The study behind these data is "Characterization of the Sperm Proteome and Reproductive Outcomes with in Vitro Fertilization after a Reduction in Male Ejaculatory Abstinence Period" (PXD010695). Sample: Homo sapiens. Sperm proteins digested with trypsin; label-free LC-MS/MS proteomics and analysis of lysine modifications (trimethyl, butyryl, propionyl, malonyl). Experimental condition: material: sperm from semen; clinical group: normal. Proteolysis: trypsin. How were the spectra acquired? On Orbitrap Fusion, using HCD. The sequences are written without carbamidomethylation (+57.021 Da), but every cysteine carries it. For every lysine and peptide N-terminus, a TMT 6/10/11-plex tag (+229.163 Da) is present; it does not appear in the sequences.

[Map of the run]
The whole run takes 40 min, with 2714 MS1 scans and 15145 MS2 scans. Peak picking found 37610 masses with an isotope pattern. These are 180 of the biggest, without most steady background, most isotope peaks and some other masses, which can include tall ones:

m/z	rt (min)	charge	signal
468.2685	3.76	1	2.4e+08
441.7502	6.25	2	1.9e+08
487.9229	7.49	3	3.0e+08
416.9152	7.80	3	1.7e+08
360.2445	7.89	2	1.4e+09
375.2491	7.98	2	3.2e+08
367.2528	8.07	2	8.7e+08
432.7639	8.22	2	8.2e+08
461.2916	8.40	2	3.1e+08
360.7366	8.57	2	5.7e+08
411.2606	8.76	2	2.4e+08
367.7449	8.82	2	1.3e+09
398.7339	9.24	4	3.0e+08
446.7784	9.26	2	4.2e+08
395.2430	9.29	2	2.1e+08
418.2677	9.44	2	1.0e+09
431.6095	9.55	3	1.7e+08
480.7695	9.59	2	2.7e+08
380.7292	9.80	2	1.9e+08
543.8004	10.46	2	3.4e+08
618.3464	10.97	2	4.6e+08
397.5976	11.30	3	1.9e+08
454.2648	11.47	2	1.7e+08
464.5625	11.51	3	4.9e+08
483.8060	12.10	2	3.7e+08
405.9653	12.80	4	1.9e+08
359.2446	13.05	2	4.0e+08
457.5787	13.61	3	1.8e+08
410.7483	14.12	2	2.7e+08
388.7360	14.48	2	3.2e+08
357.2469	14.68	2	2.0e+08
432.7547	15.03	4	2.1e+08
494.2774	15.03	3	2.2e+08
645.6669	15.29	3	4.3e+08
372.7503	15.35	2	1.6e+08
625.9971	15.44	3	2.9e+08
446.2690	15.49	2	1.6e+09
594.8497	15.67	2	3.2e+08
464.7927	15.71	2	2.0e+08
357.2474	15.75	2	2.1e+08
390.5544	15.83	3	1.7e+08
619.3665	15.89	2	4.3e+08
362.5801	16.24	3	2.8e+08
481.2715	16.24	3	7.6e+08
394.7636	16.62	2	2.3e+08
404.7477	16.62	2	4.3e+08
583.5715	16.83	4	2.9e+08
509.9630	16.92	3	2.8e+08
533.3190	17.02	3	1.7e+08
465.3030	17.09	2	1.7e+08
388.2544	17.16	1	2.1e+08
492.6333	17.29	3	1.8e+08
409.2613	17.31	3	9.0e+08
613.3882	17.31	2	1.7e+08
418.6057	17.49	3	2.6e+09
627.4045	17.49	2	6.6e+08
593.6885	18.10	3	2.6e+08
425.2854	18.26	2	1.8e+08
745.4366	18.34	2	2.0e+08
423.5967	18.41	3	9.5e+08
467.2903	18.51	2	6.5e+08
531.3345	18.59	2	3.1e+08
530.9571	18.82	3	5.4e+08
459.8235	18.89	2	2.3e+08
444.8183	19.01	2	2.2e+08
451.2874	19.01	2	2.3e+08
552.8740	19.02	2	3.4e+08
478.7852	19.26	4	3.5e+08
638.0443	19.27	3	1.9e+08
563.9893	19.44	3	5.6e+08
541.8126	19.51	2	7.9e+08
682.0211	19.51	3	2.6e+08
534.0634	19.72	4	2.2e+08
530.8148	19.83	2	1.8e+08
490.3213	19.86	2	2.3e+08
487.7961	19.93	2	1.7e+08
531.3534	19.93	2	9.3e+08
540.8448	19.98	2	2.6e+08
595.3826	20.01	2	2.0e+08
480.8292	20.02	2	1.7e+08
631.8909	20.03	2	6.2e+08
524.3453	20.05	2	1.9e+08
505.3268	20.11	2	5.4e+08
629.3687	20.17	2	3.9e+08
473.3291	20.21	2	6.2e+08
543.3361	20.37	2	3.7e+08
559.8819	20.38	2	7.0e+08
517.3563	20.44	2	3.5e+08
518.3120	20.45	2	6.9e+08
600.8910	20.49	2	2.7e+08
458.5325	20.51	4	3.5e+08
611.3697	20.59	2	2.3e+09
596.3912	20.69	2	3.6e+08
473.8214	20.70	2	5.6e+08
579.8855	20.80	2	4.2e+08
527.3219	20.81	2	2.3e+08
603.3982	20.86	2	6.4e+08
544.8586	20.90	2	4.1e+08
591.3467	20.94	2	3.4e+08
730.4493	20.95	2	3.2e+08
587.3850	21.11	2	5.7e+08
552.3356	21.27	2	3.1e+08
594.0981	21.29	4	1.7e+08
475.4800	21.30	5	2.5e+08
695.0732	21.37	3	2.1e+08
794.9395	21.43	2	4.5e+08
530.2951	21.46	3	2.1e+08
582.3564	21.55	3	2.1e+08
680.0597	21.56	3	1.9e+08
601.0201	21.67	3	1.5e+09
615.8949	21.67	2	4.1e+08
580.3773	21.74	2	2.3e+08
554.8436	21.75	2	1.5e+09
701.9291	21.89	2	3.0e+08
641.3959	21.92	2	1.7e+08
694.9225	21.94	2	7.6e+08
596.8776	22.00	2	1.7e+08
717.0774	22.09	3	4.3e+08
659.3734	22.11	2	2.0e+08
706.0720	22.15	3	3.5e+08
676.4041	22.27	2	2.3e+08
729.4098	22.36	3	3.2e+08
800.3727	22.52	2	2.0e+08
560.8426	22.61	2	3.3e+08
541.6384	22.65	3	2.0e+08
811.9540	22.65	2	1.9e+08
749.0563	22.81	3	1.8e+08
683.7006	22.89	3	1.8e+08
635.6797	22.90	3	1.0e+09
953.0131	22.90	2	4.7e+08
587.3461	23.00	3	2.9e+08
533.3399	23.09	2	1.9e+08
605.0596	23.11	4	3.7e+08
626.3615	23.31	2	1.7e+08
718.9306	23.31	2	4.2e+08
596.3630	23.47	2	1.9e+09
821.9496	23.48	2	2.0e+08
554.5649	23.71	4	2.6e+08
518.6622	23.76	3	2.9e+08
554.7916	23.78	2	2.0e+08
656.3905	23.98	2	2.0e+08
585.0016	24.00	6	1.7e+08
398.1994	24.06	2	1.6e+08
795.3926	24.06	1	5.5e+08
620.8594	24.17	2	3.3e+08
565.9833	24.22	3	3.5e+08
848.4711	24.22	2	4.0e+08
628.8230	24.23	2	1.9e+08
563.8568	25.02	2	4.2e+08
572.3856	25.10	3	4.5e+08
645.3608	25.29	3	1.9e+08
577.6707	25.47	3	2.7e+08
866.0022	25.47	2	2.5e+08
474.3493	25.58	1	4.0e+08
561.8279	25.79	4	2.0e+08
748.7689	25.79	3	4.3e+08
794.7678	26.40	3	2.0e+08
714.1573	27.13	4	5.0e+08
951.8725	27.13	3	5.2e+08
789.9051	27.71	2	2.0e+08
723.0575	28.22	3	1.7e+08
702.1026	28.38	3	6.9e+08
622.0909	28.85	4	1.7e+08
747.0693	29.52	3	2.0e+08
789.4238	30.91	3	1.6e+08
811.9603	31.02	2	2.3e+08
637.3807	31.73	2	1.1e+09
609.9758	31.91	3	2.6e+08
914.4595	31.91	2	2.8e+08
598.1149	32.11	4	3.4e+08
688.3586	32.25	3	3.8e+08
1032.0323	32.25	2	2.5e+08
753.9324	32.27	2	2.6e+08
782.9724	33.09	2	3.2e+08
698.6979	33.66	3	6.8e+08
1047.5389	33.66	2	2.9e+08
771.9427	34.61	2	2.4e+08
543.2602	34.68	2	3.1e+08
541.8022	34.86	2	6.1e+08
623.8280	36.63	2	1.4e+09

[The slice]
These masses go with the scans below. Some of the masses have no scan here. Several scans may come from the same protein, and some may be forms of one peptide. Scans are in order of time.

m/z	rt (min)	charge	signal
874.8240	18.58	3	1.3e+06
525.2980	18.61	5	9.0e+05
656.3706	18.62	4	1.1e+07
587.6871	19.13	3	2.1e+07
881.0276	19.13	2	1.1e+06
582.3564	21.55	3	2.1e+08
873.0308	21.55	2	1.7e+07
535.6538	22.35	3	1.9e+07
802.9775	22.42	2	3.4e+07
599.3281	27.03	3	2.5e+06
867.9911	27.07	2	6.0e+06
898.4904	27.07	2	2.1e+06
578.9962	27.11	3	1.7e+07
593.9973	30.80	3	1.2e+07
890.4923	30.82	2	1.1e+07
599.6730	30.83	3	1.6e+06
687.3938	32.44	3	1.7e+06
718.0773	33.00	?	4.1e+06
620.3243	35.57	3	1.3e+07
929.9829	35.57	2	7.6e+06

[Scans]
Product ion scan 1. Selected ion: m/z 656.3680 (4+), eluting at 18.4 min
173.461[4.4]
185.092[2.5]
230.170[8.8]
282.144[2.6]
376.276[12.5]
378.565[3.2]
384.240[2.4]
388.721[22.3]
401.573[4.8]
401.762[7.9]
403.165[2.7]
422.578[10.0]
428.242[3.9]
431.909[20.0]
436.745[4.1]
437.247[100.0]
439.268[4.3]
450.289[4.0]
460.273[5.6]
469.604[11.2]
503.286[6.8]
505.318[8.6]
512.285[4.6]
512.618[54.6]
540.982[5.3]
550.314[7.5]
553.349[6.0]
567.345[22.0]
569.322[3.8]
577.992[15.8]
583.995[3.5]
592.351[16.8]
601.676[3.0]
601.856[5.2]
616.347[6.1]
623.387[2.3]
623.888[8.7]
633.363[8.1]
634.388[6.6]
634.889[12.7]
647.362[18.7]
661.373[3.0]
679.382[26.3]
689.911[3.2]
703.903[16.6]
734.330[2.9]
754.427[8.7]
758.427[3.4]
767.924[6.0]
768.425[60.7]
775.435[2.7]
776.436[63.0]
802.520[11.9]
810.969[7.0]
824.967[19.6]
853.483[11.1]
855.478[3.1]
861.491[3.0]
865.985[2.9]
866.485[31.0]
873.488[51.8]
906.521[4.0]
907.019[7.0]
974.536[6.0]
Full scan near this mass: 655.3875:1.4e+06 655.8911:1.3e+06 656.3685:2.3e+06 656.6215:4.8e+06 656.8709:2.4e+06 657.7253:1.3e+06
Top candidate: TKNPPHCLEITPPSSEK
Estimated probability: 99%
From: a variant or close relative of Outer dense fiber protein 2 (ODF2, Q5BJF6)
Fragment annotation:
173.461[4.4] [n/a]
185.092[2.5] [int. PS]
230.170[8.8] [cleaved tag]
282.144[2.6] [int. PPS]
376.276[12.5] [y1]
378.565[3.2] [b6^3]
384.240[2.4] [n/a]
388.721[22.3] [y5^2]
401.573[4.8] [n/a]
401.762[7.9] [b3^2]
403.165[2.7] [int. CLE]
422.578[10.0] [n/a]
428.242[3.9] [y6-H2O^2]
431.909[20.0] [b7^3]
436.745[4.1] [n/a]
437.247[100.0] [y6^2]
439.268[4.3] [n/a]
450.289[4.0] [b4^2]
460.273[5.6] [n/a]
469.604[11.2] [b8^3]
503.286[6.8] [n/a]
505.318[8.6] [y2]
512.285[4.6] [n/a]
512.618[54.6] [b9^3]
540.982[5.3] [n/a]
550.314[7.5] [b10^3]
553.349[6.0] [n/a]
567.345[22.0] [b6^2]
569.322[3.8] [n/a]
577.992[15.8] [n/a]
583.995[3.5] [b11^3]
592.351[16.8] [y3]
601.676[3.0] [n/a]
601.856[5.2] [n/a]
616.347[6.1] [b12^3]
623.387[2.3] [n/a]
623.888[8.7] [n/a]
633.363[8.1] [n/a]
634.388[6.6] [n/a]
634.889[12.7] [n/a]
647.362[18.7] [b7^2]
661.373[3.0] [y4-H2O]
679.382[26.3] [y4]
689.911[3.2] [n/a]
703.903[16.6] [b8^2]
734.330[2.9] [int. PPHCLE]
754.427[8.7] [n/a]
758.427[3.4] [y5-H2O]
767.924[6.0] [n/a]
768.425[60.7] [b9^2]
775.435[2.7] [n/a]
776.436[63.0] [y5]
802.520[11.9] [b3]
810.969[7.0] [n/a]
824.967[19.6] [b10^2]
853.483[11.1] [n/a]
855.478[3.1] [y6-H2O]
861.491[3.0] [n/a]
865.985[2.9] [n/a]
866.485[31.0] [b11-H2O^2]
873.488[51.8] [y6]
906.521[4.0] [n/a]
907.019[7.0] [n/a]
974.536[6.0] [y7]

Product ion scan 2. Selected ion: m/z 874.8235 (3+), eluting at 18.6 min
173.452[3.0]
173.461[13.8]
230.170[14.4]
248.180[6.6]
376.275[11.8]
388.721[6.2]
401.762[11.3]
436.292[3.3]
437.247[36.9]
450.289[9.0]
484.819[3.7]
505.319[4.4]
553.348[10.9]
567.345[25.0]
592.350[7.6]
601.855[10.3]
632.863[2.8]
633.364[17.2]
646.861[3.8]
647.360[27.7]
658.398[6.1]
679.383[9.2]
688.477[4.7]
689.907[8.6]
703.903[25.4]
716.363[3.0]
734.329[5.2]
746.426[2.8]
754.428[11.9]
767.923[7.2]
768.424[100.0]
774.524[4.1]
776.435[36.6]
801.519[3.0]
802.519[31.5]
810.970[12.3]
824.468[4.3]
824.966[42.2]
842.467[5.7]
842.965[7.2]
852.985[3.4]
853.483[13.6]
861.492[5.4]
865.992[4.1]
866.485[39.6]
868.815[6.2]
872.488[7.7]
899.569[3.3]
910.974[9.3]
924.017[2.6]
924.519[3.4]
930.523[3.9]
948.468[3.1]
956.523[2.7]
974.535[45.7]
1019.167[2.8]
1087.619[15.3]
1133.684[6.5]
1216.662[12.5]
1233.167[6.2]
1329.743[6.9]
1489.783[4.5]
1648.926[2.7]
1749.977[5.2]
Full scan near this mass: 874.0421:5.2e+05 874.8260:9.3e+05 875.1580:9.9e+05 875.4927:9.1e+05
Same neutral mass as scan 1, in a different charge state and at about the same time. Shared peaks include scan 1's y1, y2, y3, y4, y5, y5^2, y6^2 and y7.
Top candidate: TKNPPHCLEITPPSSEK
Estimated probability: 99%
From: a variant or close relative of Outer dense fiber protein 2 (ODF2, Q5BJF6)
Fragment annotation:
173.452[3.0] [n/a]
173.461[13.8] [n/a]
230.170[14.4] [cleaved tag]
248.180[6.6] [n/a]
376.275[11.8] [y1]
388.721[6.2] [y5^2]
401.762[11.3] [b3^2]
436.292[3.3] [n/a]
437.247[36.9] [y6^2]
450.289[9.0] [b4^2]
484.819[3.7] [n/a]
505.319[4.4] [y2]
553.348[10.9] [n/a]
567.345[25.0] [b6^2]
592.350[7.6] [y3]
601.855[10.3] [n/a]
632.863[2.8] [n/a]
633.364[17.2] [n/a]
646.861[3.8] [n/a]
647.360[27.7] [b7^2]
658.398[6.1] [n/a]
679.383[9.2] [y4]
688.477[4.7] [b2]
689.907[8.6] [n/a]
703.903[25.4] [b8^2]
716.363[3.0] [n/a]
734.329[5.2] [int. PPHCLE]
746.426[2.8] [n/a]
754.428[11.9] [n/a]
767.923[7.2] [n/a]
768.424[100.0] [b9^2]
774.524[4.1] [a3]
776.435[36.6] [y5]
801.519[3.0] [n/a]
802.519[31.5] [b3]
810.970[12.3] [n/a]
824.468[4.3] [n/a]
824.966[42.2] [b10^2]
842.467[5.7] [n/a]
842.965[7.2] [n/a]
852.985[3.4] [n/a]
853.483[13.6] [n/a]
861.492[5.4] [n/a]
865.992[4.1] [n/a]
866.485[39.6] [b11-H2O^2]
868.815[6.2] [prec-H2O^3]
872.488[7.7] [n/a]
899.569[3.3] [b4]
910.974[9.3] [y14^2]
924.017[2.6] [b12^2]
924.519[3.4] [b12^2 isotope]
930.523[3.9] [n/a]
948.468[3.1] [n/a]
956.523[2.7] [y7-H2O]
974.535[45.7] [y7]
1019.167[2.8] [n/a]
1087.619[15.3] [y8]
1133.684[6.5] [b6]
1216.662[12.5] [y9]
1233.167[6.2] [n/a]
1329.743[6.9] [y10]
1489.783[4.5] [y11]
1648.926[2.7] [b10]
1749.977[5.2] [b11]

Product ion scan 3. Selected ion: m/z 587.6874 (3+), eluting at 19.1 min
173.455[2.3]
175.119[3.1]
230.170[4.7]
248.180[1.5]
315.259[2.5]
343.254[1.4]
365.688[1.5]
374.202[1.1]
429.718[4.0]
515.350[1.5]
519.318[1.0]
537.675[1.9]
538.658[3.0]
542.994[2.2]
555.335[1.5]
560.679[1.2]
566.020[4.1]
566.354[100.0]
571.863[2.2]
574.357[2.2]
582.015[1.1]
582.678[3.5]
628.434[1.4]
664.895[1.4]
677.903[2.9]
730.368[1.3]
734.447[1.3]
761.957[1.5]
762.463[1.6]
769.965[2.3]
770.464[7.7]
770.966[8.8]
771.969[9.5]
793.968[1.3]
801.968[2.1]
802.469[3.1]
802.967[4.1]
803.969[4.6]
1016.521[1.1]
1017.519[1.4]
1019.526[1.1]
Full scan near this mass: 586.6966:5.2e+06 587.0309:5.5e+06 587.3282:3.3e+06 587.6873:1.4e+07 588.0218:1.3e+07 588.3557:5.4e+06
Top candidate: LM[+15.9949]EQQGALLKR
Estimated probability: 90%
From: Outer dense fiber protein 2 (ODF2, Q5BJF6)
Fragment annotation:
173.455[2.3] [n/a]
175.119[3.1] [y1]
230.170[4.7] [cleaved tag]
248.180[1.5] [n/a]
315.259[2.5] [a1]
343.254[1.4] [b1]
365.688[1.5] [n/a]
374.202[1.1] [n/a]
429.718[4.0] [n/a]
515.350[1.5] [y2-NH3]
519.318[1.0] [n/a]
537.675[1.9] [n/a]
538.658[3.0] [n/a]
542.994[2.2] [n/a]
555.335[1.5] [b3-CH4SO]
560.679[1.2] [n/a]
566.020[4.1] [n/a]
566.354[100.0] [prec-CH4SO^3]
571.863[2.2] [y8^2]
574.357[2.2] [n/a]
582.015[1.1] [prec-NH3^3]
582.678[3.5] [n/a]
628.434[1.4] [y3-NH3]
664.895[1.4] [n/a]
677.903[2.9] [n/a]
730.368[1.3] [b4-NH3]
734.447[1.3] [n/a]
761.957[1.5] [n/a]
762.463[1.6] [n/a]
769.965[2.3] [n/a]
770.464[7.7] [n/a]
770.966[8.8] [n/a]
771.969[9.5] [n/a]
793.968[1.3] [b10^2]
801.968[2.1] [n/a]
802.469[3.1] [n/a]
802.967[4.1] [n/a]
803.969[4.6] [n/a]
1016.521[1.1] [n/a]
1017.519[1.4] [n/a]
1019.526[1.1] [n/a]

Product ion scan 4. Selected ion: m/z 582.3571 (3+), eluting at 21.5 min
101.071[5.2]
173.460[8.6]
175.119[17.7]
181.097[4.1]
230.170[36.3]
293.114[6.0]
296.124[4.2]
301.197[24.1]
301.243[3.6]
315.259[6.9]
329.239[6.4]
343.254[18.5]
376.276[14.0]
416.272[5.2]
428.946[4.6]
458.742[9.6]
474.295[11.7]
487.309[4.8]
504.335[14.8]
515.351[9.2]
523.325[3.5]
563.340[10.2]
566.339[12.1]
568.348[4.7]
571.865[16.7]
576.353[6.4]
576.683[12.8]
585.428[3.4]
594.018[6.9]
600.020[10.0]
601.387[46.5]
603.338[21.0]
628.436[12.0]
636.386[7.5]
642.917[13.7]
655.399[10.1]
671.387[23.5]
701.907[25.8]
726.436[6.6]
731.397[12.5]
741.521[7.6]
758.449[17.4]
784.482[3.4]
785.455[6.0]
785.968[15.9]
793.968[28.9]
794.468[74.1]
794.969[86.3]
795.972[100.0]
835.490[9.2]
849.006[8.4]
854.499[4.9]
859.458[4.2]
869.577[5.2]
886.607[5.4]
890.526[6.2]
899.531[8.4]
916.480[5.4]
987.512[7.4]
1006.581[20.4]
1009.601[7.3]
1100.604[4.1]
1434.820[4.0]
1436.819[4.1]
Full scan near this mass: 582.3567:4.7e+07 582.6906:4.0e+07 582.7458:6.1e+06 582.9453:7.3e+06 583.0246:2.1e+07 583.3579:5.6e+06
Against scan 3, this peptide measures about 15.99 Da lighter. Recurring here: scan 3's b1, y1 and y8^2. Moved by the same mass, divided by the ion's charge: that scan's b10^2 to 785.968.
Top candidate: LMEQQGALLKR
Estimated probability: 99%
From: Outer dense fiber protein 2 (ODF2, Q5BJF6)
Fragment annotation:
101.071[5.2] [imm Q]
173.460[8.6] [n/a]
175.119[17.7] [y1]
181.097[4.1] [n/a]
230.170[36.3] [cleaved tag]
293.114[6.0] [n/a]
296.124[4.2] [n/a]
301.197[24.1] [n/a]
301.243[3.6] [n/a]
315.259[6.9] [a1]
329.239[6.4] [n/a]
343.254[18.5] [b1]
376.276[14.0] [n/a]
416.272[5.2] [n/a]
428.946[4.6] [n/a]
458.742[9.6] [n/a]
474.295[11.7] [b2]
487.309[4.8] [n/a]
504.335[14.8] [n/a]
515.351[9.2] [y2-NH3]
523.325[3.5] [n/a]
563.340[10.2] [n/a]
566.339[12.1] [n/a]
568.348[4.7] [n/a]
571.865[16.7] [y8^2]
576.353[6.4] [prec-H2O^3]
576.683[12.8] [prec-NH3^3]
585.428[3.4] [n/a]
594.018[6.9] [n/a]
600.020[10.0] [n/a]
601.387[46.5] [n/a]
603.338[21.0] [b3]
628.436[12.0] [y3-NH3]
636.386[7.5] [y9^2]
642.917[13.7] [n/a]
655.399[10.1] [n/a]
671.387[23.5] [n/a]
701.907[25.8] [y10^2]
726.436[6.6] [n/a]
731.397[12.5] [b4]
741.521[7.6] [y4-NH3]
758.449[17.4] [n/a]
784.482[3.4] [n/a]
785.455[6.0] [n/a]
785.968[15.9] [b10^2]
793.968[28.9] [n/a]
794.468[74.1] [n/a]
794.969[86.3] [n/a]
795.972[100.0] [n/a]
835.490[9.2] [n/a]
849.006[8.4] [n/a]
854.499[4.9] [n/a]
859.458[4.2] [b5]
869.577[5.2] [y6-NH3]
886.607[5.4] [y6]
890.526[6.2] [n/a]
899.531[8.4] [n/a]
916.480[5.4] [b6]
987.512[7.4] [b7]
1006.581[20.4] [n/a]
1009.601[7.3] [n/a]
1100.604[4.1] [b8]
1434.820[4.0] [n/a]
1436.819[4.1] [n/a]

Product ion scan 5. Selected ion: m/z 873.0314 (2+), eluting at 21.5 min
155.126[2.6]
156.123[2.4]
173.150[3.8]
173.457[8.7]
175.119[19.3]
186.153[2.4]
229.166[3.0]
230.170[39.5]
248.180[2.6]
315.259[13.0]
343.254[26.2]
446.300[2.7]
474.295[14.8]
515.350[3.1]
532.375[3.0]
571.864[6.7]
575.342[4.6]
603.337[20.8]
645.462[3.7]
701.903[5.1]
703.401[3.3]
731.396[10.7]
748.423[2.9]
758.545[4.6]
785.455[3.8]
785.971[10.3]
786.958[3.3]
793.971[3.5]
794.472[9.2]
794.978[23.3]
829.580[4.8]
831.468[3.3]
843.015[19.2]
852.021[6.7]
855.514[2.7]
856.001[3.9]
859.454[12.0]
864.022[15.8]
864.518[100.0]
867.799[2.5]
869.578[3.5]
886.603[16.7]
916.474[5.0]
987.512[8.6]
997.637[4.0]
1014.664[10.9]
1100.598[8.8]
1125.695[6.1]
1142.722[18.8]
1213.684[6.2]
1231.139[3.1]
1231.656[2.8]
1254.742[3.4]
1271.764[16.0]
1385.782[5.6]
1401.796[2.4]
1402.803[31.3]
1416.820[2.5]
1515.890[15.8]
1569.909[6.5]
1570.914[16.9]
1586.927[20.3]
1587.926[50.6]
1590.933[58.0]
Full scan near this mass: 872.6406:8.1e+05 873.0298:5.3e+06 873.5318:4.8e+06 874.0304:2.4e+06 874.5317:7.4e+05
Same neutral mass as scan 4, in a different charge state and at about the same time. The peaks in common include scan 4's b6, b7, b8, b10^2, y1, y6, y8^2 and y10^2.
Top candidate: LMEQQGALLKR
Estimated probability: 99%
From: Outer dense fiber protein 2 (ODF2, Q5BJF6)
Fragment annotation:
155.126[2.6] [n/a]
156.123[2.4] [n/a]
173.150[3.8] [n/a]
173.457[8.7] [n/a]
175.119[19.3] [y1]
186.153[2.4] [n/a]
229.166[3.0] [n/a]
230.170[39.5] [cleaved tag]
248.180[2.6] [n/a]
315.259[13.0] [a1]
343.254[26.2] [b1]
446.300[2.7] [a2]
474.295[14.8] [b2]
515.350[3.1] [y2-NH3]
532.375[3.0] [y2]
571.864[6.7] [y8^2]
575.342[4.6] [a3]
603.337[20.8] [b3]
645.462[3.7] [y3]
701.903[5.1] [y10^2]
703.401[3.3] [a4]
731.396[10.7] [b4]
748.423[2.9] [n/a]
758.545[4.6] [y4]
785.455[3.8] [n/a]
785.971[10.3] [b10^2]
786.958[3.3] [n/a]
793.971[3.5] [n/a]
794.472[9.2] [n/a]
794.978[23.3] [n/a]
829.580[4.8] [y5]
831.468[3.3] [n/a]
843.015[19.2] [n/a]
852.021[6.7] [n/a]
855.514[2.7] [n/a]
856.001[3.9] [n/a]
859.454[12.0] [b5]
864.022[15.8] [prec-H2O^2]
864.518[100.0] [prec-NH3^2]
867.799[2.5] [n/a]
869.578[3.5] [y6-NH3]
886.603[16.7] [y6]
916.474[5.0] [b6]
987.512[8.6] [b7]
997.637[4.0] [y7-NH3]
1014.664[10.9] [y7]
1100.598[8.8] [b8]
1125.695[6.1] [y8-NH3]
1142.722[18.8] [y8]
1213.684[6.2] [b9]
1231.139[3.1] [n/a]
1231.656[2.8] [n/a]
1254.742[3.4] [y9-NH3]
1271.764[16.0] [y9]
1385.782[5.6] [y10-NH3]
1401.796[2.4] [n/a]
1402.803[31.3] [y10]
1416.820[2.5] [n/a]
1515.890[15.8] [n/a]
1569.909[6.5] [n/a]
1570.914[16.9] [n/a]
1586.927[20.3] [n/a]
1587.926[50.6] [n/a]
1590.933[58.0] [n/a]

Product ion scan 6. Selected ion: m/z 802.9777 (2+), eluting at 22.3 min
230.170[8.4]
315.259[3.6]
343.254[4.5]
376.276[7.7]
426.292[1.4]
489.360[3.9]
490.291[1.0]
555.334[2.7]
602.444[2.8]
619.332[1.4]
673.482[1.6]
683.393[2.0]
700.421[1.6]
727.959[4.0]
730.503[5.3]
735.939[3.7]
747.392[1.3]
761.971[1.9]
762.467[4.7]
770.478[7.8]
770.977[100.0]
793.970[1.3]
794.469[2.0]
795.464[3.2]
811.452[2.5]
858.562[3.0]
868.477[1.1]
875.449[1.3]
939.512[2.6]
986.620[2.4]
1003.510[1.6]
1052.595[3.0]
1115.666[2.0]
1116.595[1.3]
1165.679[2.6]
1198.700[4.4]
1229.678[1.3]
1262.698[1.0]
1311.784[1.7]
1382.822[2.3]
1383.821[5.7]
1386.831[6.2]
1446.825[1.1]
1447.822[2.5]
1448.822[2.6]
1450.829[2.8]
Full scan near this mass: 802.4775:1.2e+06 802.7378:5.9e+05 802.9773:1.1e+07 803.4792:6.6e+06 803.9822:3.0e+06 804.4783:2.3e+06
Top candidate: LM[+15.9949]EQQGALLK
Estimated probability: 99%
From: Outer dense fiber protein 2 (ODF2, Q5BJF6)
Fragment annotation:
230.170[8.4] [cleaved tag]
315.259[3.6] [a1]
343.254[4.5] [b1]
376.276[7.7] [y1]
426.292[1.4] [b2-CH4SO]
489.360[3.9] [y2]
490.291[1.0] [b2]
555.334[2.7] [b3-CH4SO]
602.444[2.8] [y3]
619.332[1.4] [b3]
673.482[1.6] [y4]
683.393[2.0] [b4-CH4SO]
700.421[1.6] [n/a]
727.959[4.0] [n/a]
730.503[5.3] [y5]
735.939[3.7] [n/a]
747.392[1.3] [b4]
761.971[1.9] [n/a]
762.467[4.7] [n/a]
770.478[7.8] [n/a]
770.977[100.0] [prec-CH4SO^2]
793.970[1.3] [prec-H2O^2]
794.469[2.0] [prec-NH3^2]
795.464[3.2] [n/a]
811.452[2.5] [b5-CH4SO]
858.562[3.0] [y6]
868.477[1.1] [b6-CH4SO]
875.449[1.3] [b5]
939.512[2.6] [b7-CH4SO]
986.620[2.4] [y7]
1003.510[1.6] [b7]
1052.595[3.0] [b8-CH4SO]
1115.666[2.0] [y8]
1116.595[1.3] [b8]
1165.679[2.6] [b9-CH4SO]
1198.700[4.4] [y9-CH4SO]
1229.678[1.3] [b9]
1262.698[1.0] [y9]
1311.784[1.7] [n/a]
1382.822[2.3] [n/a]
1383.821[5.7] [n/a]
1386.831[6.2] [n/a]
1446.825[1.1] [n/a]
1447.822[2.5] [n/a]
1448.822[2.6] [n/a]
1450.829[2.8] [n/a]

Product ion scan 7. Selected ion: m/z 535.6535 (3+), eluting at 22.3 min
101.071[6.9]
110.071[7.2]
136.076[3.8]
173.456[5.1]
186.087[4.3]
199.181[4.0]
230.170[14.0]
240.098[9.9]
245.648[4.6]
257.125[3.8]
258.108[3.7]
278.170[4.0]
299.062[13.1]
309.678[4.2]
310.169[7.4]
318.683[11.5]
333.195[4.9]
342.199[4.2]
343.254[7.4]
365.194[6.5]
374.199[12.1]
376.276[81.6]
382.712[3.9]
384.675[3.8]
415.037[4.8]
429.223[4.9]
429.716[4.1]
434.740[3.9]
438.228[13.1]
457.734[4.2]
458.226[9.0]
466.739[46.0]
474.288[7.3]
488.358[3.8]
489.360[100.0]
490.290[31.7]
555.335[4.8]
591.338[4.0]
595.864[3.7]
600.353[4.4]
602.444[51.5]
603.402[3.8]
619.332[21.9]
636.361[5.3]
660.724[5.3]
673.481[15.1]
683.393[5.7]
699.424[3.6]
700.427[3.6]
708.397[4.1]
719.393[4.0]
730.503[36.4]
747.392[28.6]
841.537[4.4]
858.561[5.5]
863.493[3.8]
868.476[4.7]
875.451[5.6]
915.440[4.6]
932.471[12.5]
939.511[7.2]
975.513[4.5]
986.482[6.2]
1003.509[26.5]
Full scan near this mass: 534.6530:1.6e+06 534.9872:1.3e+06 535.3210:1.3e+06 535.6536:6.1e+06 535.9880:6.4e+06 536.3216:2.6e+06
Same neutral mass as scan 6, in a different charge state and at about the same time. The peaks in common include that scan's b5, b7, y1, y2, y3, y4, y5 and y6.
Top candidate: LM[+15.9949]EQQGALLK
Estimated probability: 99%
From: Outer dense fiber protein 2 (ODF2, Q5BJF6)
Fragment annotation:
101.071[6.9] [imm Q]
110.071[7.2] [n/a]
136.076[3.8] [n/a]
173.456[5.1] [n/a]
186.087[4.3] [int. QG]
199.181[4.0] [n/a]
230.170[14.0] [cleaved tag]
240.098[9.9] [int. EQ-H2O]
245.648[4.6] [n/a]
257.125[3.8] [int. QQ]
258.108[3.7] [int. EQ]
278.170[4.0] [n/a]
299.062[13.1] [n/a]
309.678[4.2] [n/a]
310.169[7.4] [n/a]
318.683[11.5] [n/a]
333.195[4.9] [n/a]
342.199[4.2] [n/a]
343.254[7.4] [b1]
365.194[6.5] [n/a]
374.199[12.1] [n/a]
376.276[81.6] [y1]
382.712[3.9] [n/a]
384.675[3.8] [n/a]
415.037[4.8] [n/a]
429.223[4.9] [n/a]
429.716[4.1] [n/a]
434.740[3.9] [n/a]
438.228[13.1] [n/a]
457.734[4.2] [n/a]
458.226[9.0] [n/a]
466.739[46.0] [n/a]
474.288[7.3] [n/a]
488.358[3.8] [n/a]
489.360[100.0] [y2]
490.290[31.7] [b2]
555.335[4.8] [b3-CH4SO]
591.338[4.0] [a3]
595.864[3.7] [n/a]
600.353[4.4] [n/a]
602.444[51.5] [y3]
603.402[3.8] [n/a]
619.332[21.9] [b3]
636.361[5.3] [n/a]
660.724[5.3] [n/a]
673.481[15.1] [y4]
683.393[5.7] [b4-CH4SO]
699.424[3.6] [n/a]
700.427[3.6] [n/a]
708.397[4.1] [n/a]
719.393[4.0] [a4]
730.503[36.4] [y5]
747.392[28.6] [b4]
841.537[4.4] [y6-NH3]
858.561[5.5] [y6]
863.493[3.8] [n/a]
868.476[4.7] [b6-CH4SO]
875.451[5.6] [b5]
915.440[4.6] [b6-NH3]
932.471[12.5] [b6]
939.511[7.2] [b7-CH4SO]
975.513[4.5] [a7]
986.482[6.2] [b7-NH3]
1003.509[26.5] [b7]

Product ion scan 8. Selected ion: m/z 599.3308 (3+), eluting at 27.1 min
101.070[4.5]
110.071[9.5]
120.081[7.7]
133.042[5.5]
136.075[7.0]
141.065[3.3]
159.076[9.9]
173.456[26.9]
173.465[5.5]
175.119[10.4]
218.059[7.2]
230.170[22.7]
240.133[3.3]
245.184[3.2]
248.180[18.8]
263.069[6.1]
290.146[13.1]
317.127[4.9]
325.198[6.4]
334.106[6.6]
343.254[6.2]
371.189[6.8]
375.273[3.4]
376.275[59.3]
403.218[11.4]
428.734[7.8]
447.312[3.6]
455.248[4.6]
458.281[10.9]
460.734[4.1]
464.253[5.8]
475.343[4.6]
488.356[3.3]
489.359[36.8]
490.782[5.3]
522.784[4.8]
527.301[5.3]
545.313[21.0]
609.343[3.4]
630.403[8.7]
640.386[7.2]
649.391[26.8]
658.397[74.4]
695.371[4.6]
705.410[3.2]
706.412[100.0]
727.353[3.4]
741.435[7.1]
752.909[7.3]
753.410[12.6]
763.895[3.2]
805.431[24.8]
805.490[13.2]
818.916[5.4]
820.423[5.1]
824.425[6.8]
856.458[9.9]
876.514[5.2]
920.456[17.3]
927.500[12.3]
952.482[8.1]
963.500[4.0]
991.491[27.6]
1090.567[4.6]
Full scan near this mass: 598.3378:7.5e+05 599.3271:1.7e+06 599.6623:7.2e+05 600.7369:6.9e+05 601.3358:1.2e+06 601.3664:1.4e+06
Top candidate: IDSLM[+15.9949]N[+0.9840]AVGCLK
Estimated probability: 99%
From: Outer dense fiber protein 2 (ODF2, Q5BJF6)
Fragment annotation:
101.070[4.5] [n/a]
110.071[9.5] [n/a]
120.081[7.7] [n/a]
133.042[5.5] [imm C(cam)]
136.075[7.0] [n/a]
141.065[3.3] [n/a]
159.076[9.9] [n/a]
173.456[26.9] [n/a]
173.465[5.5] [n/a]
175.119[10.4] [n/a]
218.059[7.2] [int. GC]
230.170[22.7] [cleaved tag]
240.133[3.3] [n/a]
245.184[3.2] [y2^2]
248.180[18.8] [n/a]
263.069[6.1] [int. M[+15.9949]N[+0.9840]]
290.146[13.1] [n/a]
317.127[4.9] [int. VGC]
325.198[6.4] [y3^2]
334.106[6.6] [int. M[+15.9949]N[+0.9840]A]
343.254[6.2] [b1]
371.189[6.8] [n/a]
375.273[3.4] [n/a]
376.275[59.3] [y1]
403.218[11.4] [n/a]
428.734[7.8] [n/a]
447.312[3.6] [n/a]
455.248[4.6] [n/a]
458.281[10.9] [b2]
460.734[4.1] [n/a]
464.253[5.8] [n/a]
475.343[4.6] [n/a]
488.356[3.3] [n/a]
489.359[36.8] [y2]
490.782[5.3] [n/a]
522.784[4.8] [n/a]
527.301[5.3] [b3-H2O]
545.313[21.0] [b3]
609.343[3.4] [n/a]
630.403[8.7] [a4]
640.386[7.2] [b4-H2O]
649.391[26.8] [y3]
658.397[74.4] [b4]
695.371[4.6] [n/a]
705.410[3.2] [n/a]
706.412[100.0] [y4]
727.353[3.4] [n/a]
741.435[7.1] [b5-CH4SO]
752.909[7.3] [n/a]
753.410[12.6] [n/a]
763.895[3.2] [n/a]
805.431[24.8] [b5]
805.490[13.2] [n/a]
818.916[5.4] [n/a]
820.423[5.1] [n/a]
824.425[6.8] [n/a]
856.458[9.9] [b6-CH4SO]
876.514[5.2] [y6]
920.456[17.3] [b6]
927.500[12.3] [b7-CH4SO]
952.482[8.1] [n/a]
963.500[4.0] [a7]
991.491[27.6] [b7]
1090.567[4.6] [b8]

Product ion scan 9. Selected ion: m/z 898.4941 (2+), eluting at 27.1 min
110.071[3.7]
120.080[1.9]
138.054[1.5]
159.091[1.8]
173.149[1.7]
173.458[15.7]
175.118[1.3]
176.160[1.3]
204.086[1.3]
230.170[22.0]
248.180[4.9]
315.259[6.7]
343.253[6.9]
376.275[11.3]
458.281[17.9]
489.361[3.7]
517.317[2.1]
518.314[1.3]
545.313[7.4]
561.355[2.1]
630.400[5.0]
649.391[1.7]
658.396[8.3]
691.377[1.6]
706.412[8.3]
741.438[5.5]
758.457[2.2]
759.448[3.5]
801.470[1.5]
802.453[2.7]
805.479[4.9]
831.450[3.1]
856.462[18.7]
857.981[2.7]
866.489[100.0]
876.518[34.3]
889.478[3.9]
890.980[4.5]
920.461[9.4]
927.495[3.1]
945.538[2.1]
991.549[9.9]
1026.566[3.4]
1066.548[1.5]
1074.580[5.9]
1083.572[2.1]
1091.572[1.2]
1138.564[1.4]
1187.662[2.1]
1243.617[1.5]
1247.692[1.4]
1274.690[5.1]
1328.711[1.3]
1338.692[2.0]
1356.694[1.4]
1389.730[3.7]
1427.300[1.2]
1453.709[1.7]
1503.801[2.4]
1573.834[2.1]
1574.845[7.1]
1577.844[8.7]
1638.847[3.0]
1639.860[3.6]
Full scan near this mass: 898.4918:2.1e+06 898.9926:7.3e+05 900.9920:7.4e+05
Same neutral mass as scan 8, in a different charge state and at about the same time. Recurring here: that scan's b3, b4, b6, y1, y2, y3, y4 and y6.
Top candidate: IDSLM[+15.9949]N[+0.9840]AVGCLK
Estimated probability: 99%
From: Outer dense fiber protein 2 (ODF2, Q5BJF6)
Fragment annotation:
110.071[3.7] [n/a]
120.080[1.9] [n/a]
138.054[1.5] [n/a]
159.091[1.8] [n/a]
173.149[1.7] [n/a]
173.458[15.7] [n/a]
175.118[1.3] [n/a]
176.160[1.3] [n/a]
204.086[1.3] [n/a]
230.170[22.0] [cleaved tag]
248.180[4.9] [n/a]
315.259[6.7] [a1]
343.253[6.9] [b1]
376.275[11.3] [y1]
458.281[17.9] [b2]
489.361[3.7] [y2]
517.317[2.1] [a3]
518.314[1.3] [n/a]
545.313[7.4] [b3]
561.355[2.1] [n/a]
630.400[5.0] [a4]
649.391[1.7] [y3]
658.396[8.3] [b4]
691.377[1.6] [n/a]
706.412[8.3] [y4]
741.438[5.5] [b5-CH4SO]
758.457[2.2] [n/a]
759.448[3.5] [n/a]
801.470[1.5] [n/a]
802.453[2.7] [n/a]
805.479[4.9] [y5]
831.450[3.1] [n/a]
856.462[18.7] [b6-CH4SO]
857.981[2.7] [n/a]
866.489[100.0] [prec-CH4SO^2]
876.518[34.3] [y6]
889.478[3.9] [prec-H2O^2]
890.980[4.5] [n/a]
920.461[9.4] [b6]
927.495[3.1] [b7-CH4SO]
945.538[2.1] [n/a]
991.549[9.9] [y7]
1026.566[3.4] [b8-CH4SO]
1066.548[1.5] [n/a]
1074.580[5.9] [y8-CH4SO]
1083.572[2.1] [n/a]
1091.572[1.2] [n/a]
1138.564[1.4] [n/a]
1187.662[2.1] [y9-CH4SO]
1243.617[1.5] [b10-CH4SO]
1247.692[1.4] [n/a]
1274.690[5.1] [y10-CH4SO]
1328.711[1.3] [n/a]
1338.692[2.0] [y10]
1356.694[1.4] [b11-CH4SO]
1389.730[3.7] [y11-CH4SO]
1427.300[1.2] [n/a]
1453.709[1.7] [y11]
1503.801[2.4] [n/a]
1573.834[2.1] [n/a]
1574.845[7.1] [n/a]
1577.844[8.7] [n/a]
1638.847[3.0] [n/a]
1639.860[3.6] [n/a]

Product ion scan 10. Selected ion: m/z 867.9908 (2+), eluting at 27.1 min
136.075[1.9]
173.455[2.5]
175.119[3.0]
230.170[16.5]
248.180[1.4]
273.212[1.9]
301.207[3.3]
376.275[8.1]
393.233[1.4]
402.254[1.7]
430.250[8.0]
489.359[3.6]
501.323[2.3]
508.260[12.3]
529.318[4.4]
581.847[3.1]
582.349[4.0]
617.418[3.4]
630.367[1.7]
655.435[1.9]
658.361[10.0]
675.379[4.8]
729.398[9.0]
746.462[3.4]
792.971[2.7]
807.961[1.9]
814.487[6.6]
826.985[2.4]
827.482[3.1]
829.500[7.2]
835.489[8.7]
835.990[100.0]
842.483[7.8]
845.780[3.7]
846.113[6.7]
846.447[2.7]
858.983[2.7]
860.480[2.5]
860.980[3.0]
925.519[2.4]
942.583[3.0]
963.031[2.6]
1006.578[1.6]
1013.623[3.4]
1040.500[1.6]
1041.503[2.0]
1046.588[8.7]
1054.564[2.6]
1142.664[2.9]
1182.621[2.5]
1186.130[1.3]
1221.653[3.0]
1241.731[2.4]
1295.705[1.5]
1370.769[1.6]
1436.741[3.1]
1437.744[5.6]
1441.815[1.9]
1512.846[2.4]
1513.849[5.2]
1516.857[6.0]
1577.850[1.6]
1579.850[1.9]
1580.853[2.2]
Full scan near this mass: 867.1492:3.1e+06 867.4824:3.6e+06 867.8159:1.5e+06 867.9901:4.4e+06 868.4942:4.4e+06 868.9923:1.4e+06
Top candidate: AEVEAIM[+15.9949]EQLK
Estimated probability: 99%
From: Outer dense fiber protein 2 (ODF2, Q5BJF6)
Fragment annotation:
136.075[1.9] [n/a]
173.455[2.5] [n/a]
175.119[3.0] [n/a]
230.170[16.5] [cleaved tag]
248.180[1.4] [n/a]
273.212[1.9] [a1]
301.207[3.3] [b1]
376.275[8.1] [y1]
393.233[1.4] [n/a]
402.254[1.7] [a2]
430.250[8.0] [b2]
489.359[3.6] [y2]
501.323[2.3] [a3]
508.260[12.3] [n/a]
529.318[4.4] [b3]
581.847[3.1] [n/a]
582.349[4.0] [n/a]
617.418[3.4] [y3]
630.367[1.7] [a4]
655.435[1.9] [n/a]
658.361[10.0] [b4]
675.379[4.8] [n/a]
729.398[9.0] [b5]
746.462[3.4] [y4]
792.971[2.7] [n/a]
807.961[1.9] [n/a]
814.487[6.6] [a6]
826.985[2.4] [n/a]
827.482[3.1] [n/a]
829.500[7.2] [y5-CH4SO]
835.489[8.7] [n/a]
835.990[100.0] [prec-CH4SO^2]
842.483[7.8] [b6]
845.780[3.7] [n/a]
846.113[6.7] [n/a]
846.447[2.7] [n/a]
858.983[2.7] [prec-H2O^2]
860.480[2.5] [n/a]
860.980[3.0] [n/a]
925.519[2.4] [b7-CH4SO]
942.583[3.0] [y6-CH4SO]
963.031[2.6] [n/a]
1006.578[1.6] [y6]
1013.623[3.4] [y7-CH4SO]
1040.500[1.6] [n/a]
1041.503[2.0] [n/a]
1046.588[8.7] [n/a]
1054.564[2.6] [b8-CH4SO]
1142.664[2.9] [y8-CH4SO]
1182.621[2.5] [b9-CH4SO]
1186.130[1.3] [n/a]
1221.653[3.0] [n/a]
1241.731[2.4] [y9-CH4SO]
1295.705[1.5] [b10-CH4SO]
1370.769[1.6] [y10-CH4SO]
1436.741[3.1] [n/a]
1437.744[5.6] [n/a]
1441.815[1.9] [n/a]
1512.846[2.4] [n/a]
1513.849[5.2] [n/a]
1516.857[6.0] [n/a]
1577.850[1.6] [n/a]
1579.850[1.9] [n/a]
1580.853[2.2] [n/a]

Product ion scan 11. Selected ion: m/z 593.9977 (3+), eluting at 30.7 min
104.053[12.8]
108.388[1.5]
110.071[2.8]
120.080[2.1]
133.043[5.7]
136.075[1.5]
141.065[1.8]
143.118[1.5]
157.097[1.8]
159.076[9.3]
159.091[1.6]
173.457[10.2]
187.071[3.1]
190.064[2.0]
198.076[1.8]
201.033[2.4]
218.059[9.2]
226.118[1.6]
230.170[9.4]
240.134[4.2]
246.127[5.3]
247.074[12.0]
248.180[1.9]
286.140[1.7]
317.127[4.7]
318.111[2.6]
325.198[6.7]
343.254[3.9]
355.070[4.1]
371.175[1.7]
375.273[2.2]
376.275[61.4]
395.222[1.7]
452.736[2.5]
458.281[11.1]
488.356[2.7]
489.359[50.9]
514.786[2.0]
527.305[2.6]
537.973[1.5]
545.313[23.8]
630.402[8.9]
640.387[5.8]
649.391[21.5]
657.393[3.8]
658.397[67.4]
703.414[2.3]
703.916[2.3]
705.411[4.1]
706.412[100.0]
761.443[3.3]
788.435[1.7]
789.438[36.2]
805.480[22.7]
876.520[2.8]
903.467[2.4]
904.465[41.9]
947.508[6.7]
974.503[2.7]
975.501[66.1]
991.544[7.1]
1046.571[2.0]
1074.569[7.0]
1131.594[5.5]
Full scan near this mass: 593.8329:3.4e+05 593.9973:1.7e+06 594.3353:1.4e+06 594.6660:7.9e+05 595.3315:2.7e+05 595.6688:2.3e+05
Relative to scan 8, the neutral mass is about 16.00 Da lighter. The peaks in common include that scan's b3, b4, y1, y2, y3, y3^2, y4 and y6. Shifted by that mass: that scan's b5 to 789.438, b6 to 904.465, b7 to 975.501, b8 to 1074.569.
Top candidate: IDSLMN[+0.9840]AVGCLK
Estimated probability: 99%
From: Outer dense fiber protein 2 (ODF2, Q5BJF6)
Fragment annotation:
104.053[12.8] [imm M]
108.388[1.5] [n/a]
110.071[2.8] [n/a]
120.080[2.1] [n/a]
133.043[5.7] [imm C(cam)]
136.075[1.5] [n/a]
141.065[1.8] [n/a]
143.118[1.5] [n/a]
157.097[1.8] [int. VG]
159.076[9.3] [int. N[+0.9840]A-CO]
159.091[1.6] [n/a]
173.457[10.2] [n/a]
187.071[3.1] [int. N[+0.9840]A]
190.064[2.0] [int. GC-CO]
198.076[1.8] [n/a]
201.033[2.4] [n/a]
218.059[9.2] [int. GC]
226.118[1.6] [n/a]
230.170[9.4] [cleaved tag]
240.134[4.2] [n/a]
246.127[5.3] [n/a]
247.074[12.0] [int. MN[+0.9840]]
248.180[1.9] [n/a]
286.140[1.7] [int. N[+0.9840]AV]
317.127[4.7] [int. VGC]
318.111[2.6] [int. MN[+0.9840]A]
325.198[6.7] [y3^2]
343.254[3.9] [b1]
355.070[4.1] [n/a]
371.175[1.7] [n/a]
375.273[2.2] [n/a]
376.275[61.4] [y1]
395.222[1.7] [n/a]
452.736[2.5] [n/a]
458.281[11.1] [b2]
488.356[2.7] [n/a]
489.359[50.9] [y2]
514.786[2.0] [n/a]
527.305[2.6] [b3-H2O]
537.973[1.5] [n/a]
545.313[23.8] [b3]
630.402[8.9] [a4]
640.387[5.8] [b4-H2O]
649.391[21.5] [y3]
657.393[3.8] [n/a]
658.397[67.4] [b4]
703.414[2.3] [n/a]
703.916[2.3] [n/a]
705.411[4.1] [n/a]
706.412[100.0] [y4]
761.443[3.3] [a5]
788.435[1.7] [n/a]
789.438[36.2] [b5]
805.480[22.7] [y5]
876.520[2.8] [y6]
903.467[2.4] [n/a]
904.465[41.9] [b6]
947.508[6.7] [a7]
974.503[2.7] [n/a]
975.501[66.1] [b7]
991.544[7.1] [y7]
1046.571[2.0] [a8]
1074.569[7.0] [b8]
1131.594[5.5] [b9]

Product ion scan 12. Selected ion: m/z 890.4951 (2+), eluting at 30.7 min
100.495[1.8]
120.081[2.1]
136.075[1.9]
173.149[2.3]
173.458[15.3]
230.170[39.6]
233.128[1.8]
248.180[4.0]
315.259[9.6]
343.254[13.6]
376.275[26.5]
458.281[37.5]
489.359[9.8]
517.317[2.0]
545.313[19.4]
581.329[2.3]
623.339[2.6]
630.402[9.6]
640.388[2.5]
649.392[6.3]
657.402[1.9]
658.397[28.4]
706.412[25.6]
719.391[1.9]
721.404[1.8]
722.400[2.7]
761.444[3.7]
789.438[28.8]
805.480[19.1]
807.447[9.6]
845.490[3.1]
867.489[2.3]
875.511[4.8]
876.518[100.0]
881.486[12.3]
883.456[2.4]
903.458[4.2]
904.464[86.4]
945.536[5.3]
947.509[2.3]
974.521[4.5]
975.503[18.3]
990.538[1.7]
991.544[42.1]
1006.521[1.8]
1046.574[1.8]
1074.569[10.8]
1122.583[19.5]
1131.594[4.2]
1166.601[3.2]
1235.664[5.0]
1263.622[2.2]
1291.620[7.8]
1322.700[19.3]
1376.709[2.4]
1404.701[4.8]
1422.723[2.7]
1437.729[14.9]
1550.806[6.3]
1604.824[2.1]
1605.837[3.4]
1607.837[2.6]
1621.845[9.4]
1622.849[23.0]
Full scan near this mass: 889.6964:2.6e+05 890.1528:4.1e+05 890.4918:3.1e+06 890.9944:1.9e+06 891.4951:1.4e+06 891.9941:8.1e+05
Same neutral mass as scan 11, at another charge and at about the same time. The peaks in common include that scan's b9, y1, y2, y3, y4, y5, y6 and y7.
Top candidate: IDSLMN[+0.9840]AVGCLK
Estimated probability: 99%
From: Outer dense fiber protein 2 (ODF2, Q5BJF6)
Fragment annotation:
100.495[1.8] [n/a]
120.081[2.1] [n/a]
136.075[1.9] [n/a]
173.149[2.3] [n/a]
173.458[15.3] [n/a]
230.170[39.6] [cleaved tag]
233.128[1.8] [n/a]
248.180[4.0] [n/a]
315.259[9.6] [a1]
343.254[13.6] [b1]
376.275[26.5] [y1]
458.281[37.5] [b2]
489.359[9.8] [y2]
517.317[2.0] [a3]
545.313[19.4] [b3]
581.329[2.3] [n/a]
623.339[2.6] [n/a]
630.402[9.6] [a4]
640.388[2.5] [b4-H2O]
649.392[6.3] [y3]
657.402[1.9] [n/a]
658.397[28.4] [b4]
706.412[25.6] [y4]
719.391[1.9] [n/a]
721.404[1.8] [n/a]
722.400[2.7] [n/a]
761.444[3.7] [a5]
789.438[28.8] [b5]
805.480[19.1] [y5]
807.447[9.6] [n/a]
845.490[3.1] [n/a]
867.489[2.3] [n/a]
875.511[4.8] [n/a]
876.518[100.0] [y6]
881.486[12.3] [prec-H2O^2]
883.456[2.4] [n/a]
903.458[4.2] [n/a]
904.464[86.4] [b6]
945.536[5.3] [n/a]
947.509[2.3] [a7]
974.521[4.5] [y7-NH3]
975.503[18.3] [b7]
990.538[1.7] [n/a]
991.544[42.1] [y7]
1006.521[1.8] [n/a]
1046.574[1.8] [a8]
1074.569[10.8] [b8]
1122.583[19.5] [y8]
1131.594[4.2] [b9]
1166.601[3.2] [n/a]
1235.664[5.0] [y9]
1263.622[2.2] [a10]
1291.620[7.8] [b10]
1322.700[19.3] [y10]
1376.709[2.4] [a11]
1404.701[4.8] [b11]
1422.723[2.7] [n/a]
1437.729[14.9] [y11]
1550.806[6.3] [n/a]
1604.824[2.1] [n/a]
1605.837[3.4] [n/a]
1607.837[2.6] [n/a]
1621.845[9.4] [n/a]
1622.849[23.0] [n/a]

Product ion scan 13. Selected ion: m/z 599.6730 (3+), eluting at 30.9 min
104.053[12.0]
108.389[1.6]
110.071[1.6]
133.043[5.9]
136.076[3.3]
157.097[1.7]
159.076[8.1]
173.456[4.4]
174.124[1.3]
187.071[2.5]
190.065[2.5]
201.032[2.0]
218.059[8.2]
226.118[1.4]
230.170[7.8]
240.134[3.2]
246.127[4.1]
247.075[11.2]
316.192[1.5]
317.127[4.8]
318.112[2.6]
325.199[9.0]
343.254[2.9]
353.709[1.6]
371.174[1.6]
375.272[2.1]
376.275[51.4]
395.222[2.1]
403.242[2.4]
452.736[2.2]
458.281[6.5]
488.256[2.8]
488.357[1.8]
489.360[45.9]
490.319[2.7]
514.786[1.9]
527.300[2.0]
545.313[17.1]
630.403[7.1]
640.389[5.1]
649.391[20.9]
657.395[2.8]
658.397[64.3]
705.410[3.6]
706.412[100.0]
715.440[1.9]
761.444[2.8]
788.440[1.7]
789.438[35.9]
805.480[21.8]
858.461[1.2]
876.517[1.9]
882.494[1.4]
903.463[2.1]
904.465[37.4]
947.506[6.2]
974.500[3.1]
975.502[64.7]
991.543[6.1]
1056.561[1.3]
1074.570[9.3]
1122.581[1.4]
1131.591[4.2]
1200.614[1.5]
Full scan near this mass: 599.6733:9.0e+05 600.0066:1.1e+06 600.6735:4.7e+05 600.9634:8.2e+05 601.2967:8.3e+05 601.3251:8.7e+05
Top candidate: IDSLM[+15.9949]NAVGCLK with an M+2 precursor
Estimated probability: 90%
Lower-ranked matches: IDSLM[+15.9949]N[+0.9840]AVGCLK with an M+1 precursor - 10%
Either deamidation, or the instrument picked a heavier isotope.
From: Outer dense fiber protein 2 (ODF2, Q5BJF6)
Fragment annotation under the best match:
104.053[12.0] [imm M]
108.389[1.6] [n/a]
110.071[1.6] [n/a]
133.043[5.9] [imm C(cam)]
136.076[3.3] [n/a]
157.097[1.7] [int. VG]
159.076[8.1] [n/a]
173.456[4.4] [n/a]
174.124[1.3] [n/a]
187.071[2.5] [n/a]
190.065[2.5] [int. GC-CO]
201.032[2.0] [n/a]
218.059[8.2] [int. GC]
226.118[1.4] [n/a]
230.170[7.8] [cleaved tag]
240.134[3.2] [n/a]
246.127[4.1] [n/a]
247.075[11.2] [n/a]
316.192[1.5] [n/a]
317.127[4.8] [int. VGC]
318.112[2.6] [n/a]
325.199[9.0] [y3^2]
343.254[2.9] [b1]
353.709[1.6] [y4^2]
371.174[1.6] [n/a]
375.272[2.1] [n/a]
376.275[51.4] [y1]
395.222[2.1] [n/a]
403.242[2.4] [y5^2]
452.736[2.2] [n/a]
458.281[6.5] [b2]
488.256[2.8] [n/a]
488.357[1.8] [n/a]
489.360[45.9] [y2]
490.319[2.7] [n/a]
514.786[1.9] [n/a]
527.300[2.0] [b3-H2O]
545.313[17.1] [b3]
630.403[7.1] [a4]
640.389[5.1] [b4-H2O]
649.391[20.9] [y3]
657.395[2.8] [n/a]
658.397[64.3] [b4]
705.410[3.6] [n/a]
706.412[100.0] [y4]
715.440[1.9] [n/a]
761.444[2.8] [n/a]
788.440[1.7] [n/a]
789.438[35.9] [n/a]
805.480[21.8] [y5]
858.461[1.2] [n/a]
876.517[1.9] [y6]
882.494[1.4] [n/a]
903.463[2.1] [n/a]
904.465[37.4] [n/a]
947.506[6.2] [n/a]
974.500[3.1] [n/a]
975.502[64.7] [n/a]
991.543[6.1] [n/a]
1056.561[1.3] [n/a]
1074.570[9.3] [n/a]
1122.581[1.4] [n/a]
1131.591[4.2] [n/a]
1200.614[1.5] [n/a]

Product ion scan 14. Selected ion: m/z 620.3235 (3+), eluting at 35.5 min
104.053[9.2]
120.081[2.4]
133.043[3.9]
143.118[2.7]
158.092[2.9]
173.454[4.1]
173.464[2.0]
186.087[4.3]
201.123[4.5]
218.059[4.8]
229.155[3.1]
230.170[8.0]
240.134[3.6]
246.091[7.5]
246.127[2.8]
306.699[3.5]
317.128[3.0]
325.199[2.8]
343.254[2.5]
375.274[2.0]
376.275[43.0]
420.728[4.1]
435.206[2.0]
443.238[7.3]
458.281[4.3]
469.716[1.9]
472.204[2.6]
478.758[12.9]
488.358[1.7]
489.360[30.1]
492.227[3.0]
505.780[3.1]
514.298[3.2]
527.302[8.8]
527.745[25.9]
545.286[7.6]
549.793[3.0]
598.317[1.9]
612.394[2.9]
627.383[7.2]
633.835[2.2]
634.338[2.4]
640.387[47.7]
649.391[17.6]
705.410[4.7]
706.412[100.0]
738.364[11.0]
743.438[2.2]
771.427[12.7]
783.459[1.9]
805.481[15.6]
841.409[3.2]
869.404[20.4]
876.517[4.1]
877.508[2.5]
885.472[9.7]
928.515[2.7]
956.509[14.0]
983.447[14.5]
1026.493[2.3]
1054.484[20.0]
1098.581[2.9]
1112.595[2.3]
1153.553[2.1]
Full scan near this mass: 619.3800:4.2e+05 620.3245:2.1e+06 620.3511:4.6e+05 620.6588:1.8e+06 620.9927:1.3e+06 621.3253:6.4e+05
Relative to scan 12, the neutral mass is about 78.97 Da heavier. Recurring here: that scan's b1, b2, y1, y2, y3, y4, y5 and y6. Shifted by that mass: scan 12's b6 to 983.447, b7 to 1054.484, b8 to 1153.553.
Top candidate: IDS[+79.9663]LMNAVGCLK
Estimated probability: 99%
From: Outer dense fiber protein 2 (ODF2, Q5BJF6)
Fragment annotation:
104.053[9.2] [imm M]
120.081[2.4] [n/a]
133.043[3.9] [imm C(cam)]
143.118[2.7] [n/a]
158.092[2.9] [int. NA-CO]
173.454[4.1] [n/a]
173.464[2.0] [n/a]
186.087[4.3] [int. NA]
201.123[4.5] [n/a]
218.059[4.8] [int. GC]
229.155[3.1] [n/a]
230.170[8.0] [cleaved tag]
240.134[3.6] [n/a]
246.091[7.5] [int. MN]
246.127[2.8] [n/a]
306.699[3.5] [n/a]
317.128[3.0] [int. MNA]
325.199[2.8] [y3^2]
343.254[2.5] [b1]
375.274[2.0] [n/a]
376.275[43.0] [y1]
420.728[4.1] [n/a]
435.206[2.0] [n/a]
443.238[7.3] [n/a]
458.281[4.3] [b2]
469.716[1.9] [n/a]
472.204[2.6] [n/a]
478.758[12.9] [n/a]
488.358[1.7] [n/a]
489.360[30.1] [y2]
492.227[3.0] [n/a]
505.780[3.1] [n/a]
514.298[3.2] [n/a]
527.302[8.8] [b3-H3PO4]
527.745[25.9] [n/a]
545.286[7.6] [n/a]
549.793[3.0] [n/a]
598.317[1.9] [n/a]
612.394[2.9] [n/a]
627.383[7.2] [n/a]
633.835[2.2] [n/a]
634.338[2.4] [n/a]
640.387[47.7] [b4-H3PO4]
649.391[17.6] [y3]
705.410[4.7] [n/a]
706.412[100.0] [y4]
738.364[11.0] [b4]
743.438[2.2] [n/a]
771.427[12.7] [b5-H3PO4]
783.459[1.9] [n/a]
805.481[15.6] [y5]
841.409[3.2] [a5]
869.404[20.4] [b5]
876.517[4.1] [y6]
877.508[2.5] [n/a]
885.472[9.7] [b6-H3PO4]
928.515[2.7] [n/a]
956.509[14.0] [b7-H3PO4]
983.447[14.5] [b6]
1026.493[2.3] [a7]
1054.484[20.0] [b7]
1098.581[2.9] [n/a]
1112.595[2.3] [b9-H3PO4]
1153.553[2.1] [b8]

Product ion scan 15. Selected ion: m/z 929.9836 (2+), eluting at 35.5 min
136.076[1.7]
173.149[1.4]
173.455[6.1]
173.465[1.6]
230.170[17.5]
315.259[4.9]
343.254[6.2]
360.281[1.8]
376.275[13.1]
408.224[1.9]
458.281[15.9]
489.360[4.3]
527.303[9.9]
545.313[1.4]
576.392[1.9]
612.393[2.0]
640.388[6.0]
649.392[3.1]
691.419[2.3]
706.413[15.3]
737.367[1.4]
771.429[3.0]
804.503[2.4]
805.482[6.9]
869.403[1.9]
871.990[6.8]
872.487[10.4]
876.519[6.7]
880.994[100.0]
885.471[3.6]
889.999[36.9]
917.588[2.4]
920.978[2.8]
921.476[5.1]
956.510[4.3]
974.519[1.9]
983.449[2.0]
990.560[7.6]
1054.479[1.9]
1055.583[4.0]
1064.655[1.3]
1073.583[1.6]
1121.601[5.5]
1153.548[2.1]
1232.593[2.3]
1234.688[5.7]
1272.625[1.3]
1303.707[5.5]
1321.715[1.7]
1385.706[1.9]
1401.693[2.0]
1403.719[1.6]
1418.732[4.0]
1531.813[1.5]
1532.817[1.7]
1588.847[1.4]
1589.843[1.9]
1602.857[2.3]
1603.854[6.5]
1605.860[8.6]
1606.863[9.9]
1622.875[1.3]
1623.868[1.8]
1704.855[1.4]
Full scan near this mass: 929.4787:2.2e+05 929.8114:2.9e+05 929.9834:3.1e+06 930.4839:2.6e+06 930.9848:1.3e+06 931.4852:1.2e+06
Same neutral mass as scan 14, in a different charge state and at about the same time. Recurring here: scan 14's b7, b8, y1, y2, y3, y4, y5 and y6.
Top candidate: IDS[+79.9663]LMNAVGCLK
Estimated probability: 98%
From: Outer dense fiber protein 2 (ODF2, Q5BJF6)
Fragment annotation:
136.076[1.7] [n/a]
173.149[1.4] [n/a]
173.455[6.1] [n/a]
173.465[1.6] [n/a]
230.170[17.5] [cleaved tag]
315.259[4.9] [a1]
343.254[6.2] [b1]
360.281[1.8] [n/a]
376.275[13.1] [y1]
408.224[1.9] [n/a]
458.281[15.9] [b2]
489.360[4.3] [y2]
527.303[9.9] [b3-H3PO4]
545.313[1.4] [n/a]
576.392[1.9] [n/a]
612.393[2.0] [n/a]
640.388[6.0] [b4-H3PO4]
649.392[3.1] [y3]
691.419[2.3] [n/a]
706.413[15.3] [y4]
737.367[1.4] [n/a]
771.429[3.0] [b5-H3PO4]
804.503[2.4] [n/a]
805.482[6.9] [y5]
869.403[1.9] [b5]
871.990[6.8] [n/a]
872.487[10.4] [n/a]
876.519[6.7] [y6]
880.994[100.0] [prec-H3PO4^2]
885.471[3.6] [b6-H3PO4]
889.999[36.9] [n/a]
917.588[2.4] [n/a]
920.978[2.8] [prec-H2O^2]
921.476[5.1] [prec-NH3^2]
956.510[4.3] [b7-H3PO4]
974.519[1.9] [n/a]
983.449[2.0] [b6]
990.560[7.6] [y7]
1054.479[1.9] [b7]
1055.583[4.0] [b8-H3PO4]
1064.655[1.3] [n/a]
1073.583[1.6] [n/a]
1121.601[5.5] [y8]
1153.548[2.1] [b8]
1232.593[2.3] [n/a]
1234.688[5.7] [y9]
1272.625[1.3] [b10-H3PO4]
1303.707[5.5] [y10-H3PO4]
1321.715[1.7] [n/a]
1385.706[1.9] [b11-H3PO4]
1401.693[2.0] [y10]
1403.719[1.6] [n/a]
1418.732[4.0] [y11-H3PO4]
1531.813[1.5] [n/a]
1532.817[1.7] [n/a]
1588.847[1.4] [n/a]
1589.843[1.9] [n/a]
1602.857[2.3] [n/a]
1603.854[6.5] [n/a]
1605.860[8.6] [n/a]
1606.863[9.9] [n/a]
1622.875[1.3] [n/a]
1623.868[1.8] [n/a]
1704.855[1.4] [n/a]

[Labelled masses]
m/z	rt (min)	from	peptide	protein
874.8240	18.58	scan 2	TKNPPHCLEITPPSSEK	a variant or close relative of ODF2
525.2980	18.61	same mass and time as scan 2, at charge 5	TKNPPHCLEITPPSSEK	a variant or close relative of ODF2
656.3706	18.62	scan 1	TKNPPHCLEITPPSSEK	a variant or close relative of ODF2
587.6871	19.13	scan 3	LM[+15.9949]EQQGALLKR	ODF2
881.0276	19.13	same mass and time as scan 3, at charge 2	LM[+15.9949]EQQGALLKR	ODF2
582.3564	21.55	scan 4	LMEQQGALLKR	ODF2
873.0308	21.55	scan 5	LMEQQGALLKR	ODF2
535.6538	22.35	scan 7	LM[+15.9949]EQQGALLK	ODF2
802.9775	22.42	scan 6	LM[+15.9949]EQQGALLK	ODF2
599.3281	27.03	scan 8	IDSLM[+15.9949]N[+0.9840]AVGCLK	ODF2
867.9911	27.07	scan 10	AEVEAIM[+15.9949]EQLK	ODF2
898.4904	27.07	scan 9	IDSLM[+15.9949]N[+0.9840]AVGCLK	ODF2
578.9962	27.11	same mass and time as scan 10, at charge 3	AEVEAIM[+15.9949]EQLK	ODF2
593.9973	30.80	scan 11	IDSLMN[+0.9840]AVGCLK	ODF2
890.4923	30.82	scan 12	IDSLMN[+0.9840]AVGCLK	ODF2
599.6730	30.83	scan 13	IDSLM[+15.9949]NAVGCLK with an M+2 precursor	ODF2
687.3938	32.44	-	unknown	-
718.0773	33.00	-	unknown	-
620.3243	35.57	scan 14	IDS[+79.9663]LMNAVGCLK	ODF2
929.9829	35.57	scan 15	IDS[+79.9663]LMNAVGCLK	ODF2

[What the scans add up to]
- Scans 1, 2, 3, 4, 5, 6, 7, 8, 9, 10, 11, 12, 13, 14 and 15: 5 peptides of Outer dense fiber protein 2 (ODF2, Q5BJF6) or of its close relatives.